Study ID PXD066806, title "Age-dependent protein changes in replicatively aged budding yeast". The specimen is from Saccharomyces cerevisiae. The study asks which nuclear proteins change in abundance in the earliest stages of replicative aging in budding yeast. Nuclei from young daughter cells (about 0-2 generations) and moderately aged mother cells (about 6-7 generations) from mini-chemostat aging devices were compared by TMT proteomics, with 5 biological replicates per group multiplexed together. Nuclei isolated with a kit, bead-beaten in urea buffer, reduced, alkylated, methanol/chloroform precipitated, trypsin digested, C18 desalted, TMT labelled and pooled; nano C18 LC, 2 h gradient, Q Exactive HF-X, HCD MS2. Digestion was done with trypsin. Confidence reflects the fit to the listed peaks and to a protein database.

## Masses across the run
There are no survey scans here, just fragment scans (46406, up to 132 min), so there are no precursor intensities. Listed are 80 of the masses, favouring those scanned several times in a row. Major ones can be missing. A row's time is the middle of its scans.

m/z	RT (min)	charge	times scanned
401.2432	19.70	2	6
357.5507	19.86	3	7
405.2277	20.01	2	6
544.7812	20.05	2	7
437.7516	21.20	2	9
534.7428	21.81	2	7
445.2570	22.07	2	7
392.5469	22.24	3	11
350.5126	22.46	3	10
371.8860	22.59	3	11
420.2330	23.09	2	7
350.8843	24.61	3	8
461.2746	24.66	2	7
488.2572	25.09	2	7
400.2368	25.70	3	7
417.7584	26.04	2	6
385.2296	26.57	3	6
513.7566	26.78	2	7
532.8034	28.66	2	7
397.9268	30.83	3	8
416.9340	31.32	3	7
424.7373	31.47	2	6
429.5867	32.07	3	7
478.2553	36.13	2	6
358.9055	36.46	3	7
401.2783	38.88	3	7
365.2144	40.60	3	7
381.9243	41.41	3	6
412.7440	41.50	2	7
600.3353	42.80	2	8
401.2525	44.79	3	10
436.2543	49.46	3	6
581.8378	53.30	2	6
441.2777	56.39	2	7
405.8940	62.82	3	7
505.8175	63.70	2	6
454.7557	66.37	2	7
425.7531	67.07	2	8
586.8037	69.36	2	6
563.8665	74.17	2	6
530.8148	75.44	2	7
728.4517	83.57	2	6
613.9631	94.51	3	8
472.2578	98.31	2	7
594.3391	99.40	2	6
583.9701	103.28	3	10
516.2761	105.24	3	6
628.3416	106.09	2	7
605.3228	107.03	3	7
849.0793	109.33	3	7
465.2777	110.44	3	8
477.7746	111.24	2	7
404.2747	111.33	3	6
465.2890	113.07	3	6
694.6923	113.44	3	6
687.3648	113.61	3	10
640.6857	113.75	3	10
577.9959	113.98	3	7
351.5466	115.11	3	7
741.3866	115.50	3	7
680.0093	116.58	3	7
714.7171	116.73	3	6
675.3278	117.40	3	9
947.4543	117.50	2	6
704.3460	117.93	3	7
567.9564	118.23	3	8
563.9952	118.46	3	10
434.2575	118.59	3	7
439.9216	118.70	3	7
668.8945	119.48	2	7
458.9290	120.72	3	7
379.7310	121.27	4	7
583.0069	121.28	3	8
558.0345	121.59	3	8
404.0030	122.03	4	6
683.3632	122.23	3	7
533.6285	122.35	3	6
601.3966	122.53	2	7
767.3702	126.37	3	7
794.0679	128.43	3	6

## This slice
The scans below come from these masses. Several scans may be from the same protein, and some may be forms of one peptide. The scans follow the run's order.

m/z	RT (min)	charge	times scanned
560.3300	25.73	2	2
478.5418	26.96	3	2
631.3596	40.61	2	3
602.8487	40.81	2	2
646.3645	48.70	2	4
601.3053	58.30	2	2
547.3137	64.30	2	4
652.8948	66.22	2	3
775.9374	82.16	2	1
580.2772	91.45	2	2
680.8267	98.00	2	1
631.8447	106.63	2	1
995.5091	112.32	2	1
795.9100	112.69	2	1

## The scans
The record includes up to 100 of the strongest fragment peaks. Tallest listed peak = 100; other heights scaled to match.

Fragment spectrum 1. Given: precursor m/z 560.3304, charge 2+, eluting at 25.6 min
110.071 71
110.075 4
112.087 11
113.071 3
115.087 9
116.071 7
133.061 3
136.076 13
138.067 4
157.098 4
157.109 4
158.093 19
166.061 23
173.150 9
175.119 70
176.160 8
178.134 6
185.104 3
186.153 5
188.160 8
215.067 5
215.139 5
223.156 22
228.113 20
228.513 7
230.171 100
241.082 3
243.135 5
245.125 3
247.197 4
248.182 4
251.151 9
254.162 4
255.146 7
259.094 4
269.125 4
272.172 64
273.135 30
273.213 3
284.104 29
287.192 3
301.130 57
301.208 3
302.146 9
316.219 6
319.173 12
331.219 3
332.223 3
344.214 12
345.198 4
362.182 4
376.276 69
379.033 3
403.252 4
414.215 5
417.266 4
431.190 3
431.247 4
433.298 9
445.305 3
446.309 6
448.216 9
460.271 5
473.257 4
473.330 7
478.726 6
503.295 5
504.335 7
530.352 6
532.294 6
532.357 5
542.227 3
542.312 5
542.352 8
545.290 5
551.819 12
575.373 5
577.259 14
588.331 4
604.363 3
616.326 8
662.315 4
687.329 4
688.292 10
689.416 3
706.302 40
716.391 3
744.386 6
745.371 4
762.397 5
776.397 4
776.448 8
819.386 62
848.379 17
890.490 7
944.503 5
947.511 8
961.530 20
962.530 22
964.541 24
Leading candidate: unidentified

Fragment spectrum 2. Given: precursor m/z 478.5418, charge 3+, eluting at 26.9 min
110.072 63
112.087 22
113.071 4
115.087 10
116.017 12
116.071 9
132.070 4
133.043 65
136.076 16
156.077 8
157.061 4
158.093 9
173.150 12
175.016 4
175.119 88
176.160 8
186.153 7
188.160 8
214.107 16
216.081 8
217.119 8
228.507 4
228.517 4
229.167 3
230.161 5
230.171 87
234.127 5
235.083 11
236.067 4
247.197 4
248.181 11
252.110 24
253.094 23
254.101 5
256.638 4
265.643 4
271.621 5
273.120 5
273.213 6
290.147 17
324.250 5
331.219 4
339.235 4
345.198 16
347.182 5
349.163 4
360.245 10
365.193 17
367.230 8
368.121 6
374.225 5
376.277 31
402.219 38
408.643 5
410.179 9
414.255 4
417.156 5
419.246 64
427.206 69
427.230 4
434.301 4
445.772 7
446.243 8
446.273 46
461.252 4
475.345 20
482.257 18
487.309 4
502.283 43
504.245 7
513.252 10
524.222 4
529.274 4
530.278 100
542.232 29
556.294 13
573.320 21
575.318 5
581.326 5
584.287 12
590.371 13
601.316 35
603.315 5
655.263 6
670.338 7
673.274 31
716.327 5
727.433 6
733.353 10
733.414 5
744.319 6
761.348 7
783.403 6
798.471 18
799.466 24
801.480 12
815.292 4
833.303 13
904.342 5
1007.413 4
Leading candidate: [TMT6plex]-DGQAC[Carbamidomethyl]MDHDR
Chance of being right: 99%
Protein: Leucine--tRNA ligase, cytoplasmic (CDC60, P26637)
Ions assigned: b3 at 530.278, y1 at 175.119, whole tag at 230.171, y3 at 427.206, imm. C(cam) at 133.043, imm. H at 110.072, a3 at 502.283, b2 at 402.219, b4 at 601.316, y5 at 673.274, y4 at 542.232, int. DH at 253.094, imm. R-NH3 at 112.087, a4 at 573.320, y2 at 290.147, b1 at 345.198, y3++ at 214.107, y6 at 833.303, b4-NH3 at 584.287, a5 at 733.353, b3-NH3 at 513.252, y1-NH3 at 158.093, y3-NH3 at 410.179, b5 at 761.348, y5-H2O at 655.263, int. DHD at 368.121, b5-NH3 at 744.319, y4++ at 271.621, y6++ at 417.156, y7 at 904.342, a2 at 374.225, y6-NH3++ at 408.643, y2-NH3 at 273.120, y4-H2O at 524.222, y6-H2O at 815.292, b7 at 1007.413

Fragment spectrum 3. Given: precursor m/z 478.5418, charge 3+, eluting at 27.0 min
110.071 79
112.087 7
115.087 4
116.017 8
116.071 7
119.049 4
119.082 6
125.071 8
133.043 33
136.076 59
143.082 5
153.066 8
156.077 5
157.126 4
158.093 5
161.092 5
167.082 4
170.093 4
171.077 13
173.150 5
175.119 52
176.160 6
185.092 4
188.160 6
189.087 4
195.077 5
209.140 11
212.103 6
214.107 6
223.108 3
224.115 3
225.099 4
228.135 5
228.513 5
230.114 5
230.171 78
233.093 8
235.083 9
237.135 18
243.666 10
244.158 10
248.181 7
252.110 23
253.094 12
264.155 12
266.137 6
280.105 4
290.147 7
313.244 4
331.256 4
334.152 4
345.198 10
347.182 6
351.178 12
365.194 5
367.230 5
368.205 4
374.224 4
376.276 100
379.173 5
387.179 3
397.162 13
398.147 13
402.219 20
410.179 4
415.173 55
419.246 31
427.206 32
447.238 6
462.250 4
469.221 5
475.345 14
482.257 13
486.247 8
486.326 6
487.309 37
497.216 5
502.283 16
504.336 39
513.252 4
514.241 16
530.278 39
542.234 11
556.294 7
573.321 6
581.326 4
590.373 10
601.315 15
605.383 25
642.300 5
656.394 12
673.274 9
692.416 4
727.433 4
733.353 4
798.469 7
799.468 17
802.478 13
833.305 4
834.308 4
Same precursor as scan 2 and at about the same time. Shared peaks include scan 2's b4, y1, y2, y3, y3++, y4, y5 and y6.
Leading candidate: [TMT6plex]-DGQAC[Carbamidomethyl]MDHDR
Chance of being right: 99%
Protein: Leucine--tRNA ligase, cytoplasmic (CDC60, P26637)
Ions assigned: imm. H at 110.071, whole tag at 230.171, y1 at 175.119, b3 at 530.278, imm. C(cam) at 133.043, y3 at 427.206, b2 at 402.219, a3 at 502.283, b4 at 601.315, y4 at 542.234, b1 at 345.198, y5 at 673.274, y2 at 290.147, imm. R-NH3 at 112.087, y3++ at 214.107, a4 at 573.321, y1-NH3 at 158.093, y3-NH3 at 410.179, b3-NH3 at 513.252, y6 at 833.305, a2 at 374.224

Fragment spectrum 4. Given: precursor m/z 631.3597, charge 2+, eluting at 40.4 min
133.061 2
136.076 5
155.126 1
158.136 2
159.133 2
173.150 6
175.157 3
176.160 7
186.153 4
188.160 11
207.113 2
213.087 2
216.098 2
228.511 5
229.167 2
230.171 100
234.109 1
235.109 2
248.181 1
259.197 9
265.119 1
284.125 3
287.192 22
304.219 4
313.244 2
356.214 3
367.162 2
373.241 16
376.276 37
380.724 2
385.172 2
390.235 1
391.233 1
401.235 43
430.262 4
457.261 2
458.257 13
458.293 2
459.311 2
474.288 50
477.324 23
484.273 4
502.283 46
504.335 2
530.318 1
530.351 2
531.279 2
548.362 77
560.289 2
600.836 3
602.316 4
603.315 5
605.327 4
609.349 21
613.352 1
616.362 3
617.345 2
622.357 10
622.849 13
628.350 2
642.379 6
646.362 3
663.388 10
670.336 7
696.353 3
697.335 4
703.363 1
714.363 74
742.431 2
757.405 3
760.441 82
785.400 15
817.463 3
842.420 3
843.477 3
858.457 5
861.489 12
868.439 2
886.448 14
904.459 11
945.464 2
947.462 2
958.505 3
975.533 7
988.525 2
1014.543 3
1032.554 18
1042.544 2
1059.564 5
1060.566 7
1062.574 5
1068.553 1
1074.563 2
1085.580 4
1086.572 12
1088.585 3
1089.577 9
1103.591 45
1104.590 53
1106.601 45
Leading candidate: [TMT6plex]-GNTPDATK[TMT6plex]
Chance of being right: 99%
Protein: Large ribosomal subunit protein P2A (RPP2A, P05319)
Ions assigned: whole tag at 230.171, y5 at 760.441, y3 at 548.362, b5 at 714.363, a3 at 474.288, b3 at 502.283, b2 at 401.235, y1 at 376.276, y2 at 477.324, b1 at 287.192, a2 at 373.241, b6 at 785.400, b7 at 886.448, precursor-NH3++ at 622.849, y6 at 861.489, y4 at 663.388, precursor-H2O++ at 622.357, a1 at 259.197, y7 at 975.533, a7 at 858.457, b3-H2O at 484.273, b5-NH3 at 697.335, y6-H2O at 843.477, b5-H2O at 696.353, int. PDA at 284.125, y7-NH3 at 958.505, a6 at 757.405, y4-NH3 at 646.362, y5-H2O at 742.431, int. PD at 213.087, y3-H2O at 530.351, int. TPDA at 385.172, y5++ at 380.724, b7-H2O at 868.439, y2-H2O at 459.311, int. NT at 216.098

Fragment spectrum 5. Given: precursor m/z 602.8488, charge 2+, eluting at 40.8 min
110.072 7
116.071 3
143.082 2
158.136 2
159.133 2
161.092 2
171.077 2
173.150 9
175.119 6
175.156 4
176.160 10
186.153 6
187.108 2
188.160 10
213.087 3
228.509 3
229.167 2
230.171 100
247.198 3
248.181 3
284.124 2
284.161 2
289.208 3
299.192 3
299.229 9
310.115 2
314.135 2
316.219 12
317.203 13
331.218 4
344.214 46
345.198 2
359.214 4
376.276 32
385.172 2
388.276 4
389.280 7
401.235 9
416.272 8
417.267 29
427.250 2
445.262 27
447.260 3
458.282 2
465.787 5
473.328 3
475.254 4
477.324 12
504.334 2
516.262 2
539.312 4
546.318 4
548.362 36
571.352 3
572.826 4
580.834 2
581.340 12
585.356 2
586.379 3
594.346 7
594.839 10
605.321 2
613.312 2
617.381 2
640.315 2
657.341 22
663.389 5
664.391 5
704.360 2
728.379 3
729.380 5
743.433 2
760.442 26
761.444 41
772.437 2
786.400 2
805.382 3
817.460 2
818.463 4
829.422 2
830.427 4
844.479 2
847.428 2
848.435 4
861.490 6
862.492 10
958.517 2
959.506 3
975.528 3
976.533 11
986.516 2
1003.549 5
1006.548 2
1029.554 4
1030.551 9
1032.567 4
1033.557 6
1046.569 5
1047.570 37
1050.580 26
Against scan 4, this peptide measures about 57.02 Da lighter. Shared peaks include that scan's y1, y2, y3, y4, y5 and y6. Shifted by that mass: that scan's b2 to 344.214 (b1 here), b3 to 445.262 (b2 here), b5 to 657.341 (b4 here), b6 to 728.379 (b5 here), b7 to 829.422 (b6 here).
Leading candidate: [TMT6plex]-NTPDATK[TMT6plex]
Chance of being right: 99%
Protein: Large ribosomal subunit protein P2A (RPP2A, P05319)
Ions assigned: whole tag at 230.171, b1 at 344.214, y3 at 548.362, y1 at 376.276, a2 at 417.267, b2 at 445.262, y5 at 760.442, b4 at 657.341, a1 at 316.219, y2 at 477.324, y6 at 861.490, y4 at 663.389, b5 at 728.379, int. TPD at 314.135, b2-H2O at 427.250, b6 at 829.422, int. PDA at 284.124, int. TPDA at 385.172, b4-NH3 at 640.315

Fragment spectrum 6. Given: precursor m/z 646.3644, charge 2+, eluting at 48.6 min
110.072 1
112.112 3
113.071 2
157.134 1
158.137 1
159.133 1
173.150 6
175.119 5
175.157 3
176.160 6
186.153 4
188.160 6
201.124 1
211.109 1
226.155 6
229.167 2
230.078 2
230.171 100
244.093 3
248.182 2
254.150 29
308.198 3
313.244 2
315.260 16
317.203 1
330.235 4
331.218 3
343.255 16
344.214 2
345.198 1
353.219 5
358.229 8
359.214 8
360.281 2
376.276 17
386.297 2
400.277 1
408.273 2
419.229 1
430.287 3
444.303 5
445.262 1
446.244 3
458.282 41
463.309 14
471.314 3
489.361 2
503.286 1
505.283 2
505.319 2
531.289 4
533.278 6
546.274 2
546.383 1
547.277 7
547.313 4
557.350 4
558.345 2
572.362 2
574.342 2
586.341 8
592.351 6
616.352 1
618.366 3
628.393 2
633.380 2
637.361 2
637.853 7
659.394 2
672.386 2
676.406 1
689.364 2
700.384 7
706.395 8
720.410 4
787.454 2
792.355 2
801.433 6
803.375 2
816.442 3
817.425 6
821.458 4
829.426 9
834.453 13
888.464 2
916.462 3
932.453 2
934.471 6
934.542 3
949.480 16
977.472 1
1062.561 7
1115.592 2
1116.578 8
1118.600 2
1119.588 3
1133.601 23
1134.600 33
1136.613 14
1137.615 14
Leading candidate: [TMT6plex]-IDQNESK[TMT6plex]
Chance of being right: 90%
Protein: Succinate dehydrogenase [ubiquinone] iron-sulfur subunit, mitochondrial (SDH2, P21801)
Ions assigned: whole tag at 230.171, b2 at 458.282, y1 at 376.276, a1 at 315.260, b1 at 343.255, y6 at 949.480, y2 at 463.309, y5 at 834.453, b5 at 829.426, y4 at 706.395, b3 at 586.341, precursor-NH3++ at 637.853, b4 at 700.384, y3 at 592.351, a5 at 801.433, y5-NH3 at 817.425, y5-H2O at 816.442, b6 at 916.462, a2 at 430.287, precursor-H2O++ at 637.361, a3 at 558.345, a4 at 672.386, y6-NH3 at 932.453, y4-NH3 at 689.364, y3-H2O at 574.342, a6 at 888.464

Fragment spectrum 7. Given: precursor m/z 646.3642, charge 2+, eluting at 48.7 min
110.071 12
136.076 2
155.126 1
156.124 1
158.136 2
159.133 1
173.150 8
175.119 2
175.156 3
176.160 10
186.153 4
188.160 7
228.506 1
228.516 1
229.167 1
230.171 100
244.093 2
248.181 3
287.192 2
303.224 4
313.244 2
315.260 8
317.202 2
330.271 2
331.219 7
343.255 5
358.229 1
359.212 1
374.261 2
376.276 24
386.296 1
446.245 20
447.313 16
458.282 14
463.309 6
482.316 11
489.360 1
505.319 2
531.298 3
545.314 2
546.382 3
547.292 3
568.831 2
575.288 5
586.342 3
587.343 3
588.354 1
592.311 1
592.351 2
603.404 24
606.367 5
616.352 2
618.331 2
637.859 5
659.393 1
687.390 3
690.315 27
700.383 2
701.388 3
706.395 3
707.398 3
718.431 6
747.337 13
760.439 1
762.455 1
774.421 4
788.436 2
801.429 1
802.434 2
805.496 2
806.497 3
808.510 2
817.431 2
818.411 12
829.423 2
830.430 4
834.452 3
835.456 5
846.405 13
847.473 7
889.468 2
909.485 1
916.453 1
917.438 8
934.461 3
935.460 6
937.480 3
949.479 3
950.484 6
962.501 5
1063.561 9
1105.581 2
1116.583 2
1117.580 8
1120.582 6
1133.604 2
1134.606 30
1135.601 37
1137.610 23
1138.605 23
The same precursor as scan 6 and at about the same time. Shared peaks include that scan's b5, b6, y1, y2, y3, y4, y5 and y6.
Leading candidate: [TMT6plex]-IDQNESK[TMT6plex]
Chance of being right: 80%
Protein: Succinate dehydrogenase [ubiquinone] iron-sulfur subunit, mitochondrial (SDH2, P21801), if the peptide is right
Ions assigned: whole tag at 230.171, y1 at 376.276, b2 at 458.282, a1 at 315.260, y2 at 463.309, precursor-NH3++ at 637.859, b1 at 343.255, y6 at 949.479, y5 at 834.452, y4 at 706.395, b3 at 586.342, b4 at 700.383, b5 at 829.423, y5-NH3 at 817.431, y3 at 592.351, b6 at 916.453, a5 at 801.429

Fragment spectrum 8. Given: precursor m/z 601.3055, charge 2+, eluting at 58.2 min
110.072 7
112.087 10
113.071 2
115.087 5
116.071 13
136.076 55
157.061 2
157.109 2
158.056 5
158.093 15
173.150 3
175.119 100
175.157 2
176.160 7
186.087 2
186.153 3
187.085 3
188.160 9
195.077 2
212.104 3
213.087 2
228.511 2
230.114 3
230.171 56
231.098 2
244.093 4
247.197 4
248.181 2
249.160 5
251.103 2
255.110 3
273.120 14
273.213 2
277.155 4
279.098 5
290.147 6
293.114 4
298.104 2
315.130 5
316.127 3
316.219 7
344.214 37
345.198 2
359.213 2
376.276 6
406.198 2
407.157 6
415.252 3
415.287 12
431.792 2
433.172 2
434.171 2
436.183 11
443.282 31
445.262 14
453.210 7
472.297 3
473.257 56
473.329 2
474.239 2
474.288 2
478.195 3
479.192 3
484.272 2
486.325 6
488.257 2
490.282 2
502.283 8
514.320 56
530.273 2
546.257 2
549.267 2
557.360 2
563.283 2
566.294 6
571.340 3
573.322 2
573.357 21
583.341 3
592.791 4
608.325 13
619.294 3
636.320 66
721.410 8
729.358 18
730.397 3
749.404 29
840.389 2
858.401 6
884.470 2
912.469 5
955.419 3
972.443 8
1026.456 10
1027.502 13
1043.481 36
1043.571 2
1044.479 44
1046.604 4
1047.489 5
Leading candidate: [TMT6plex]-NEYIYDR
Chance of being right: 99%
Protein: Uncharacterized plasma membrane protein YNL194C (YNL194C, P40169)
Ions assigned: y1 at 175.119, b3 at 636.320, b2 at 473.257, whole tag at 230.171, imm. Y at 136.076, b1 at 344.214, b4 at 749.404, y5 at 729.358, y1-NH3 at 158.093, a2 at 445.262, y2-NH3 at 273.120, a3 at 608.325, b6 at 1027.502, y3-NH3 at 436.183, imm. R-NH3 at 112.087, a4 at 721.410, a1 at 316.219, y3 at 453.210, y2 at 290.147, y4 at 566.294, y6 at 858.401, int. YI-CO at 249.160, b5 at 912.469, int. YD at 279.098, precursor-NH3++ at 592.791, int. EY at 293.114, int. YI at 277.155, b3-NH3 at 619.294, y4-NH3 at 549.267, int. YD-CO at 251.103, y6-H2O at 840.389, y1-H2O at 157.109, a5 at 884.470, int. EYI at 406.198

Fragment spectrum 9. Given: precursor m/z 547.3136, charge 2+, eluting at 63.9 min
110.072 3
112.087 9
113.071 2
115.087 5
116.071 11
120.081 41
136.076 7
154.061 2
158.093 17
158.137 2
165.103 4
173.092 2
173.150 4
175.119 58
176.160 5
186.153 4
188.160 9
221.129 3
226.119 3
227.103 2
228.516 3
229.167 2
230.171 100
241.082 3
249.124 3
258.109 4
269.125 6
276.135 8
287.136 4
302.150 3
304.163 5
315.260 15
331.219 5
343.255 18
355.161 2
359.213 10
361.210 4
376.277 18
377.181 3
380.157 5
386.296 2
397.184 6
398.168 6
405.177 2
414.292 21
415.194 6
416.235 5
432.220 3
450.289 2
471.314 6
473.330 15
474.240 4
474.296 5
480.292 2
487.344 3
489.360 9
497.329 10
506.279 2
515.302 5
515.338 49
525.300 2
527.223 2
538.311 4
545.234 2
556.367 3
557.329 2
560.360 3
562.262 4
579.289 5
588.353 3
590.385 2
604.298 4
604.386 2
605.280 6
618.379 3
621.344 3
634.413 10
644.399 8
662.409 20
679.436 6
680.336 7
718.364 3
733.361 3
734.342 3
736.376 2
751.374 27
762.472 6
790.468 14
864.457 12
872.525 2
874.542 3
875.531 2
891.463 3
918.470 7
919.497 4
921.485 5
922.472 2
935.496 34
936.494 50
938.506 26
Leading candidate: [TMT6plex]-IATFQER
Chance of being right: 99%
Protein: Glyceraldehyde-3-phosphate dehydrogenase 2 (TDH2, P00358)
Ions assigned: whole tag at 230.171, y1 at 175.119, b3 at 515.338, imm. F at 120.081, y6 at 751.374, b2 at 414.292, b4 at 662.409, b1 at 343.255, y1-NH3 at 158.093, a1 at 315.260, b5 at 790.468, a4 at 634.413, b3-H2O at 497.329, imm. R-NH3 at 112.087, b4-H2O at 644.399, y5 at 680.336, y3-NH3 at 415.194, a5 at 762.472, y4 at 579.289, y2 at 304.163, y2-NH3 at 287.136, precursor-H2O++ at 538.311, y4-NH3 at 562.262, a3 at 487.344, y3 at 432.220, y6-H2O at 733.361, y6-NH3 at 734.342, int. TFQ at 377.181, int. FQE at 405.177, a2 at 386.296

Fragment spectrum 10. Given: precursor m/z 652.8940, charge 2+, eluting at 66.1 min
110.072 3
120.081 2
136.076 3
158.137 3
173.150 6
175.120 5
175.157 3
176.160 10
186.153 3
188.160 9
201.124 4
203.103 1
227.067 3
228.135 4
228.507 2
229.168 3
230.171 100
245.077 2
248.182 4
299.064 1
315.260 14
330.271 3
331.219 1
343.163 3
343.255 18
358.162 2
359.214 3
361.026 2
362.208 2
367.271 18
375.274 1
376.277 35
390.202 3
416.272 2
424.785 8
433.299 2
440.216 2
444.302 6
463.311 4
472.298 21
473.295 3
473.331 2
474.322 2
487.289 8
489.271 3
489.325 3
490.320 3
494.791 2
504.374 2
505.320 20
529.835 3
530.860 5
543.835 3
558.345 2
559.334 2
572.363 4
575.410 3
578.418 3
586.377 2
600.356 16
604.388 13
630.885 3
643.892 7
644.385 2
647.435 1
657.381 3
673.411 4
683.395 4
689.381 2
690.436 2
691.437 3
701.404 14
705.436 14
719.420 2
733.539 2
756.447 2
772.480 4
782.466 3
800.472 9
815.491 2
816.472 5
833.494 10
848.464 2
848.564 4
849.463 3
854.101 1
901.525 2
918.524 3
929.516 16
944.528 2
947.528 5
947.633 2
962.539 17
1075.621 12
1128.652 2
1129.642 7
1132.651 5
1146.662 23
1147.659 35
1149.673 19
Leading candidate: [TMT6plex]-LEQTVEK[TMT6plex]
Chance of being right: 99%
Protein: Leucine--tRNA ligase, cytoplasmic (CDC60, P26637)
Ions assigned: whole tag at 230.171, y1 at 376.277, b2 at 472.298, y2 at 505.320, b1 at 343.255, y6 at 962.539, b6 at 929.516, b3 at 600.356, b4 at 701.404, a1 at 315.260, y4 at 705.436, y3 at 604.388, y5 at 833.494, b5 at 800.472, precursor-H2O++ at 643.892, a2 at 444.302, y5-NH3 at 816.472, a4 at 673.411, a3 at 572.363, b4-H2O at 683.395, a5 at 772.480, b5-H2O at 782.466, precursor-NH3++ at 644.385, a6 at 901.525, y5-H2O at 815.491, y3-H2O at 586.377, y6-H2O at 944.528

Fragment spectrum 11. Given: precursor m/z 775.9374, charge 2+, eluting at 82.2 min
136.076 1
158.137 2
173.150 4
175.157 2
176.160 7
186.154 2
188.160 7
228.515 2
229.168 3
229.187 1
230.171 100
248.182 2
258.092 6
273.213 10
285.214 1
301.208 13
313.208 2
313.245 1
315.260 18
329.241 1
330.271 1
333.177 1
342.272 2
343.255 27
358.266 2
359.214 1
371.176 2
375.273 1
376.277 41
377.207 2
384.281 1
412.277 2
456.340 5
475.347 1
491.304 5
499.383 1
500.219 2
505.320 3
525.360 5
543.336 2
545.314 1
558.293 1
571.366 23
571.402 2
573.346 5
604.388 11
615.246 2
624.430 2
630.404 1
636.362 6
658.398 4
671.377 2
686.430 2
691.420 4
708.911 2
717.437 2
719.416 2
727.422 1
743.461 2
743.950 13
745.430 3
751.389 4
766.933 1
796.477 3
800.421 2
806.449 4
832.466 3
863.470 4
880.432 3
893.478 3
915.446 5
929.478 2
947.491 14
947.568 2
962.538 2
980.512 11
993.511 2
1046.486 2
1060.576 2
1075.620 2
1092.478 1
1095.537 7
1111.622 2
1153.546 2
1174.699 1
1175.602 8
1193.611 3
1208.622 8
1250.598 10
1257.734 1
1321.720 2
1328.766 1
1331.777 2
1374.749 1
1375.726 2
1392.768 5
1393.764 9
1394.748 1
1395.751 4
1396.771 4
Leading candidate: [TMT6plex]-IIDSSSDLDK[TMT6plex]
Chance of being right: 99%
Protein: Leucine--tRNA ligase, cytoplasmic (CDC60, P26637)
Ions assigned: whole tag at 230.171, y1 at 376.277, b1 at 343.255, b3 at 571.366, a1 at 315.260, b7 at 947.491, y3 at 604.388, y7 at 980.512, y9 at 1208.622, b9 at 1175.602, y8 at 1095.537, y2 at 491.304, b2 at 456.340, b4 at 658.398, y5 at 806.449, b5 at 745.430, y6 at 893.478, b6 at 832.466, y1-H2O at 358.266, y4 at 719.416, b8 at 1060.576, b7-H2O at 929.478, a5 at 717.437, precursor-H2O++ at 766.933, b5-H2O at 727.422, a4 at 630.404

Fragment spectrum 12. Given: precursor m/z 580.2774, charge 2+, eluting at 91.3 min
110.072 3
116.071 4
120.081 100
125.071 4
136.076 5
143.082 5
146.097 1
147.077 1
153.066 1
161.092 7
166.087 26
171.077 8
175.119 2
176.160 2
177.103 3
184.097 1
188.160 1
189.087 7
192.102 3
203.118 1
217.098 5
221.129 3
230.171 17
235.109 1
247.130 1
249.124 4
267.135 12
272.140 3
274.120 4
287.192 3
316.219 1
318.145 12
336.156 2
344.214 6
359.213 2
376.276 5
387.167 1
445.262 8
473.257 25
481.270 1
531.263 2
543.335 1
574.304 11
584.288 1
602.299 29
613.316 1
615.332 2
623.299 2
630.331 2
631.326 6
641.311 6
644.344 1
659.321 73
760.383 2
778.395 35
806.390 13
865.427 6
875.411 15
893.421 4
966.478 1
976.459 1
Leading candidate: [TMT6plex]-GGEEGFSTF
Chance of being right: 99%
Protein: Tubulin alpha-1 chain (TUB1, P09733) (or a close relative)
Ions assigned: imm. F at 120.081, b5 at 659.321, a6 at 778.395, b4 at 602.299, y1 at 166.087, b3 at 473.257, whole tag at 230.171, b7-H2O at 875.411, b6 at 806.390, y2 at 267.135, a4 at 574.304, a3 at 445.262, int. ST-H2O at 171.077, int. ST-CO at 161.092, int. ST at 189.087, a7 at 865.427, a5 at 631.326, b5-H2O at 641.311, b2 at 344.214, int. FS-H2O at 217.098, b7 at 893.421, y2-H2O at 249.124, b1 at 287.192, y3-H2O at 336.156, a2 at 316.219, b4-H2O at 584.288, b8-H2O at 976.459, int. FS at 235.109

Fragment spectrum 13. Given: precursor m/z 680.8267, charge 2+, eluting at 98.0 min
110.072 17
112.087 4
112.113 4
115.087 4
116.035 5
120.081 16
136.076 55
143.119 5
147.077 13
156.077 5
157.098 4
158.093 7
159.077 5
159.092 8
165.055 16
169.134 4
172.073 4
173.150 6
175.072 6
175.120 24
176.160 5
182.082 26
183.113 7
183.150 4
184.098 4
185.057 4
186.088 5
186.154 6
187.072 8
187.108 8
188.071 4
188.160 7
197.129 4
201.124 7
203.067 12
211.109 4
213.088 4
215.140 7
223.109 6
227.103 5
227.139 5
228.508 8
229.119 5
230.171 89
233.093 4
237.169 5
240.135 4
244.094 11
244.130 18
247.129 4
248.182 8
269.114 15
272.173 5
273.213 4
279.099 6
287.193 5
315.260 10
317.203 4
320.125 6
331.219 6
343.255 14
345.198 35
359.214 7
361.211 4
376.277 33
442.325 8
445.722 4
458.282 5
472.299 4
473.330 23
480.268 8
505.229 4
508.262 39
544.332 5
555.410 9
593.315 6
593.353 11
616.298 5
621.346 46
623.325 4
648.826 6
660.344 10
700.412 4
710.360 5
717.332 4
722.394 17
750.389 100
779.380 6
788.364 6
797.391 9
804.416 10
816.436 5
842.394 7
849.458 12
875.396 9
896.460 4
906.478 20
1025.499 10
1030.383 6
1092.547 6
Leading candidate: [TMT6plex]-DYIEVGADSY
Chance of being right: 99%
Protein: Tubulin alpha-1 chain (TUB1, P09733) (or a close relative)
Ions assigned: b4 at 750.389, whole tag at 230.171, imm. Y at 136.076, b3 at 621.346, b2 at 508.262, b1 at 345.198, y1 at 182.082, b6 at 906.478, a4 at 722.394, y2 at 269.114, b5 at 849.458, a3 at 593.353, int. GAD at 244.094, a2 at 480.268, b8 at 1092.547, a1 at 317.203

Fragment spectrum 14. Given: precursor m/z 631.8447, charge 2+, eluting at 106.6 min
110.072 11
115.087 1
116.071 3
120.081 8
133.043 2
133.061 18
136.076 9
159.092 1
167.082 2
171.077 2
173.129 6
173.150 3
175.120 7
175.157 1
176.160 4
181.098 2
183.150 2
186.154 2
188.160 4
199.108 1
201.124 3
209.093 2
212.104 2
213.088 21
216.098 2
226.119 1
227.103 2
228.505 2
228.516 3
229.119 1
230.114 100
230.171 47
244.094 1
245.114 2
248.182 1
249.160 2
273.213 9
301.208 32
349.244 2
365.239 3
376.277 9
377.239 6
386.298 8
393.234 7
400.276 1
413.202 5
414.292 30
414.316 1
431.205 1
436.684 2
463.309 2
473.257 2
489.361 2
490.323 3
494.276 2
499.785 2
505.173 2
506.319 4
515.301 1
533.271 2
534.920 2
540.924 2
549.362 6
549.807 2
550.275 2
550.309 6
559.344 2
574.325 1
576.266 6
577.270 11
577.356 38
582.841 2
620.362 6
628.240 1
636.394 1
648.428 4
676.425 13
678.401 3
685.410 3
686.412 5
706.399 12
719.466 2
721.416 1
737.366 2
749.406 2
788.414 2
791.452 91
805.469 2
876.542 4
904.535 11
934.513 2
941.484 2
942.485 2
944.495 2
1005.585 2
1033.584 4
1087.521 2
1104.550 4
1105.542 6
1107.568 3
Leading candidate: [TMT6plex]-AIYVDLEPN
Chance of being right: 99%
Protein: Tubulin alpha-1 chain (TUB1, P09733) (or a close relative)
Ions assigned: y2 at 230.114, b5 at 791.452, whole tag at 230.171, b3 at 577.356, b1 at 301.208, b2 at 414.292, y2-NH3 at 213.088, y1 at 133.061, b4 at 676.425, b6 at 904.535, imm. Y at 136.076, a1 at 273.213, a2 at 386.298, a3 at 549.362, a4 at 648.428, b7 at 1033.584, a6 at 876.542, int. DL-CO at 201.124, a7 at 1005.585, b3-H2O at 559.344, y2-H2O at 212.104, int. EP-H2O at 209.093, int. EP at 227.103, int. DL at 229.119, int. EP-CO at 199.108

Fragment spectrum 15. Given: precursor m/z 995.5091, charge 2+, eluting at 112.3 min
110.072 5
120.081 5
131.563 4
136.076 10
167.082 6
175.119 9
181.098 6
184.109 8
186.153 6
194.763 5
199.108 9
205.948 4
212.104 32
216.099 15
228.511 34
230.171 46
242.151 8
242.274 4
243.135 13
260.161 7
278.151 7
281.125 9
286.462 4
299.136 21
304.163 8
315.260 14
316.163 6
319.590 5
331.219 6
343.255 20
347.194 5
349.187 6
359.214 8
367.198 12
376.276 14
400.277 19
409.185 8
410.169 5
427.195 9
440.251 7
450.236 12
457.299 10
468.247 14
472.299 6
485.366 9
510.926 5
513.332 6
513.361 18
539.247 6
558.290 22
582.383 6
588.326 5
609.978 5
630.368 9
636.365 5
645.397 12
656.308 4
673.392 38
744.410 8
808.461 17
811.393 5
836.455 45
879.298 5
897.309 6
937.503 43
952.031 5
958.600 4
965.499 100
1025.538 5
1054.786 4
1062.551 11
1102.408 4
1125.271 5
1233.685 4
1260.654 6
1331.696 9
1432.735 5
Leading candidate: [TMT6plex]-IGIC[Carbamidomethyl]YEPPTATPNSQL
Chance of being right: 99%
Protein: Tubulin alpha-1 chain (TUB1, P09733)
Ions assigned: b6 at 965.499, whole tag at 230.171, b5 at 836.455, a6 at 937.503, b4 at 673.392, y5 at 558.290, int. PNS at 299.136, b1 at 343.255, b2 at 400.277, b3 at 513.361, a5 at 808.461, a1 at 315.260, int. PPTAT at 468.247, y2-NH3 at 243.135, a4 at 645.397, int. PPTA at 367.198, b7 at 1062.551, imm. Y at 136.076, a3 at 485.366, int. PNS-H2O at 281.125, int. PNSQ at 427.195, b10 at 1331.696, y2-H2O at 242.151, y2 at 260.161, b9 at 1260.654, y3 at 347.194, y10 at 1025.538, b11 at 1432.735

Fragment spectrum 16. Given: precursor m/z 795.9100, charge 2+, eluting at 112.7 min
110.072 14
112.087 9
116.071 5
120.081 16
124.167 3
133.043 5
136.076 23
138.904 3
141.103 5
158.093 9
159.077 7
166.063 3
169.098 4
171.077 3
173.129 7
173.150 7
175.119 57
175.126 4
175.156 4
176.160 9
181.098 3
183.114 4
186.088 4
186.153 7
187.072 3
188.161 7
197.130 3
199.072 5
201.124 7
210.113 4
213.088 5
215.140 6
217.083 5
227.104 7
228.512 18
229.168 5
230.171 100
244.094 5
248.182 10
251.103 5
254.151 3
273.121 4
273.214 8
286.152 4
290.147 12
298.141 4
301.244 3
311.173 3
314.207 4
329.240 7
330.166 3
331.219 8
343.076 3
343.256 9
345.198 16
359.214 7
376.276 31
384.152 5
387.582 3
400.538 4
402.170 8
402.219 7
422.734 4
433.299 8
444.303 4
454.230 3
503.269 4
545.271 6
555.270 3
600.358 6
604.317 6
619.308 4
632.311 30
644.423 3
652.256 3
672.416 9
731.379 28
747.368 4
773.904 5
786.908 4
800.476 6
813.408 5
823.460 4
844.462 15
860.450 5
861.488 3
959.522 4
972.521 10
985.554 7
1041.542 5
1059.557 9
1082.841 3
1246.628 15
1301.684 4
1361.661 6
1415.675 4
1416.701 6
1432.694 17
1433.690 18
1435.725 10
Leading candidate: [TMT6plex]-DGTEVLQSIEDR
Chance of being right: 99%
Protein: Succinate dehydrogenase [ubiquinone] iron-sulfur subunit, mitochondrial (SDH2, P21801)
Ions assigned: whole tag at 230.171, y1 at 175.119, b4 at 632.311, b5 at 731.379, b1 at 345.198, y11 at 1246.628, b6 at 844.462, y2 at 290.147, b7 at 972.521, y1-NH3 at 158.093, b8 at 1059.557, imm. R-NH3 at 112.087, b2 at 402.219, a4 at 604.317, b11 at 1416.701, y7 at 860.450, b8-H2O at 1041.542, y5 at 619.308, y2-NH3 at 273.121, precursor-H2O++ at 786.908, b3 at 503.269, y6 at 747.368, y8 at 959.522, b10 at 1301.684, int. TEV at 330.166

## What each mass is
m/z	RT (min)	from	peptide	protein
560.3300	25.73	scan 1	unassigned	-
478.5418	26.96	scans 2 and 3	[TMT6plex]-DGQAC[Carbamidomethyl]MDHDR	CDC60
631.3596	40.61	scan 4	[TMT6plex]-GNTPDATK[TMT6plex]	RPP2A
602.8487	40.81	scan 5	[TMT6plex]-NTPDATK[TMT6plex]	RPP2A
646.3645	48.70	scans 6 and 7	[TMT6plex]-IDQNESK[TMT6plex]	SDH2
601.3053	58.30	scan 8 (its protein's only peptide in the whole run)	[TMT6plex]-NEYIYDR	YNL194C (rests on one peptide)
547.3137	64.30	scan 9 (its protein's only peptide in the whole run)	[TMT6plex]-IATFQER	TDH2 (rests on one peptide)
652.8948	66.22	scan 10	[TMT6plex]-LEQTVEK[TMT6plex]	CDC60
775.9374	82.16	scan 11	[TMT6plex]-IIDSSSDLDK[TMT6plex]	CDC60
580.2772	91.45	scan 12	[TMT6plex]-GGEEGFSTF	TUB1 (or a close relative)
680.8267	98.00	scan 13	[TMT6plex]-DYIEVGADSY	TUB1 (or a close relative)
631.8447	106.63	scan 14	[TMT6plex]-AIYVDLEPN	TUB1 (or a close relative)
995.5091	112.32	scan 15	[TMT6plex]-IGIC[Carbamidomethyl]YEPPTATPNSQL	TUB1
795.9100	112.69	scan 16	[TMT6plex]-DGTEVLQSIEDR	SDH2

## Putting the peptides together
- Scans 2, 3, 10 and 11: 3 peptides of Leucine--tRNA ligase, cytoplasmic (CDC60, P26637). These scans cover residues 258-267, 295-304 and 740-746 of its 1090 residues.
- Scans 4 and 5: 2 peptides of Large ribosomal subunit protein P2A (RPP2A, P05319). These scans cover residues 14-21 of its 106 residues.
- Scans 6 and 16: 2 peptides of Succinate dehydrogenase [ubiquinone] iron-sulfur subunit, mitochondrial (SDH2, P21801). These scans cover residues 111-117 and 159-170 of its 266 residues. Scan 7 may belong here too.
- Scans 12, 13, 14 and 15: 4 peptides of Tubulin alpha-1 chain (TUB1, P09733). These scans cover residues 45-53, 66-74, 354-369 and 432-441 of its 447 residues. 3 of the peptides could also come from a close relative.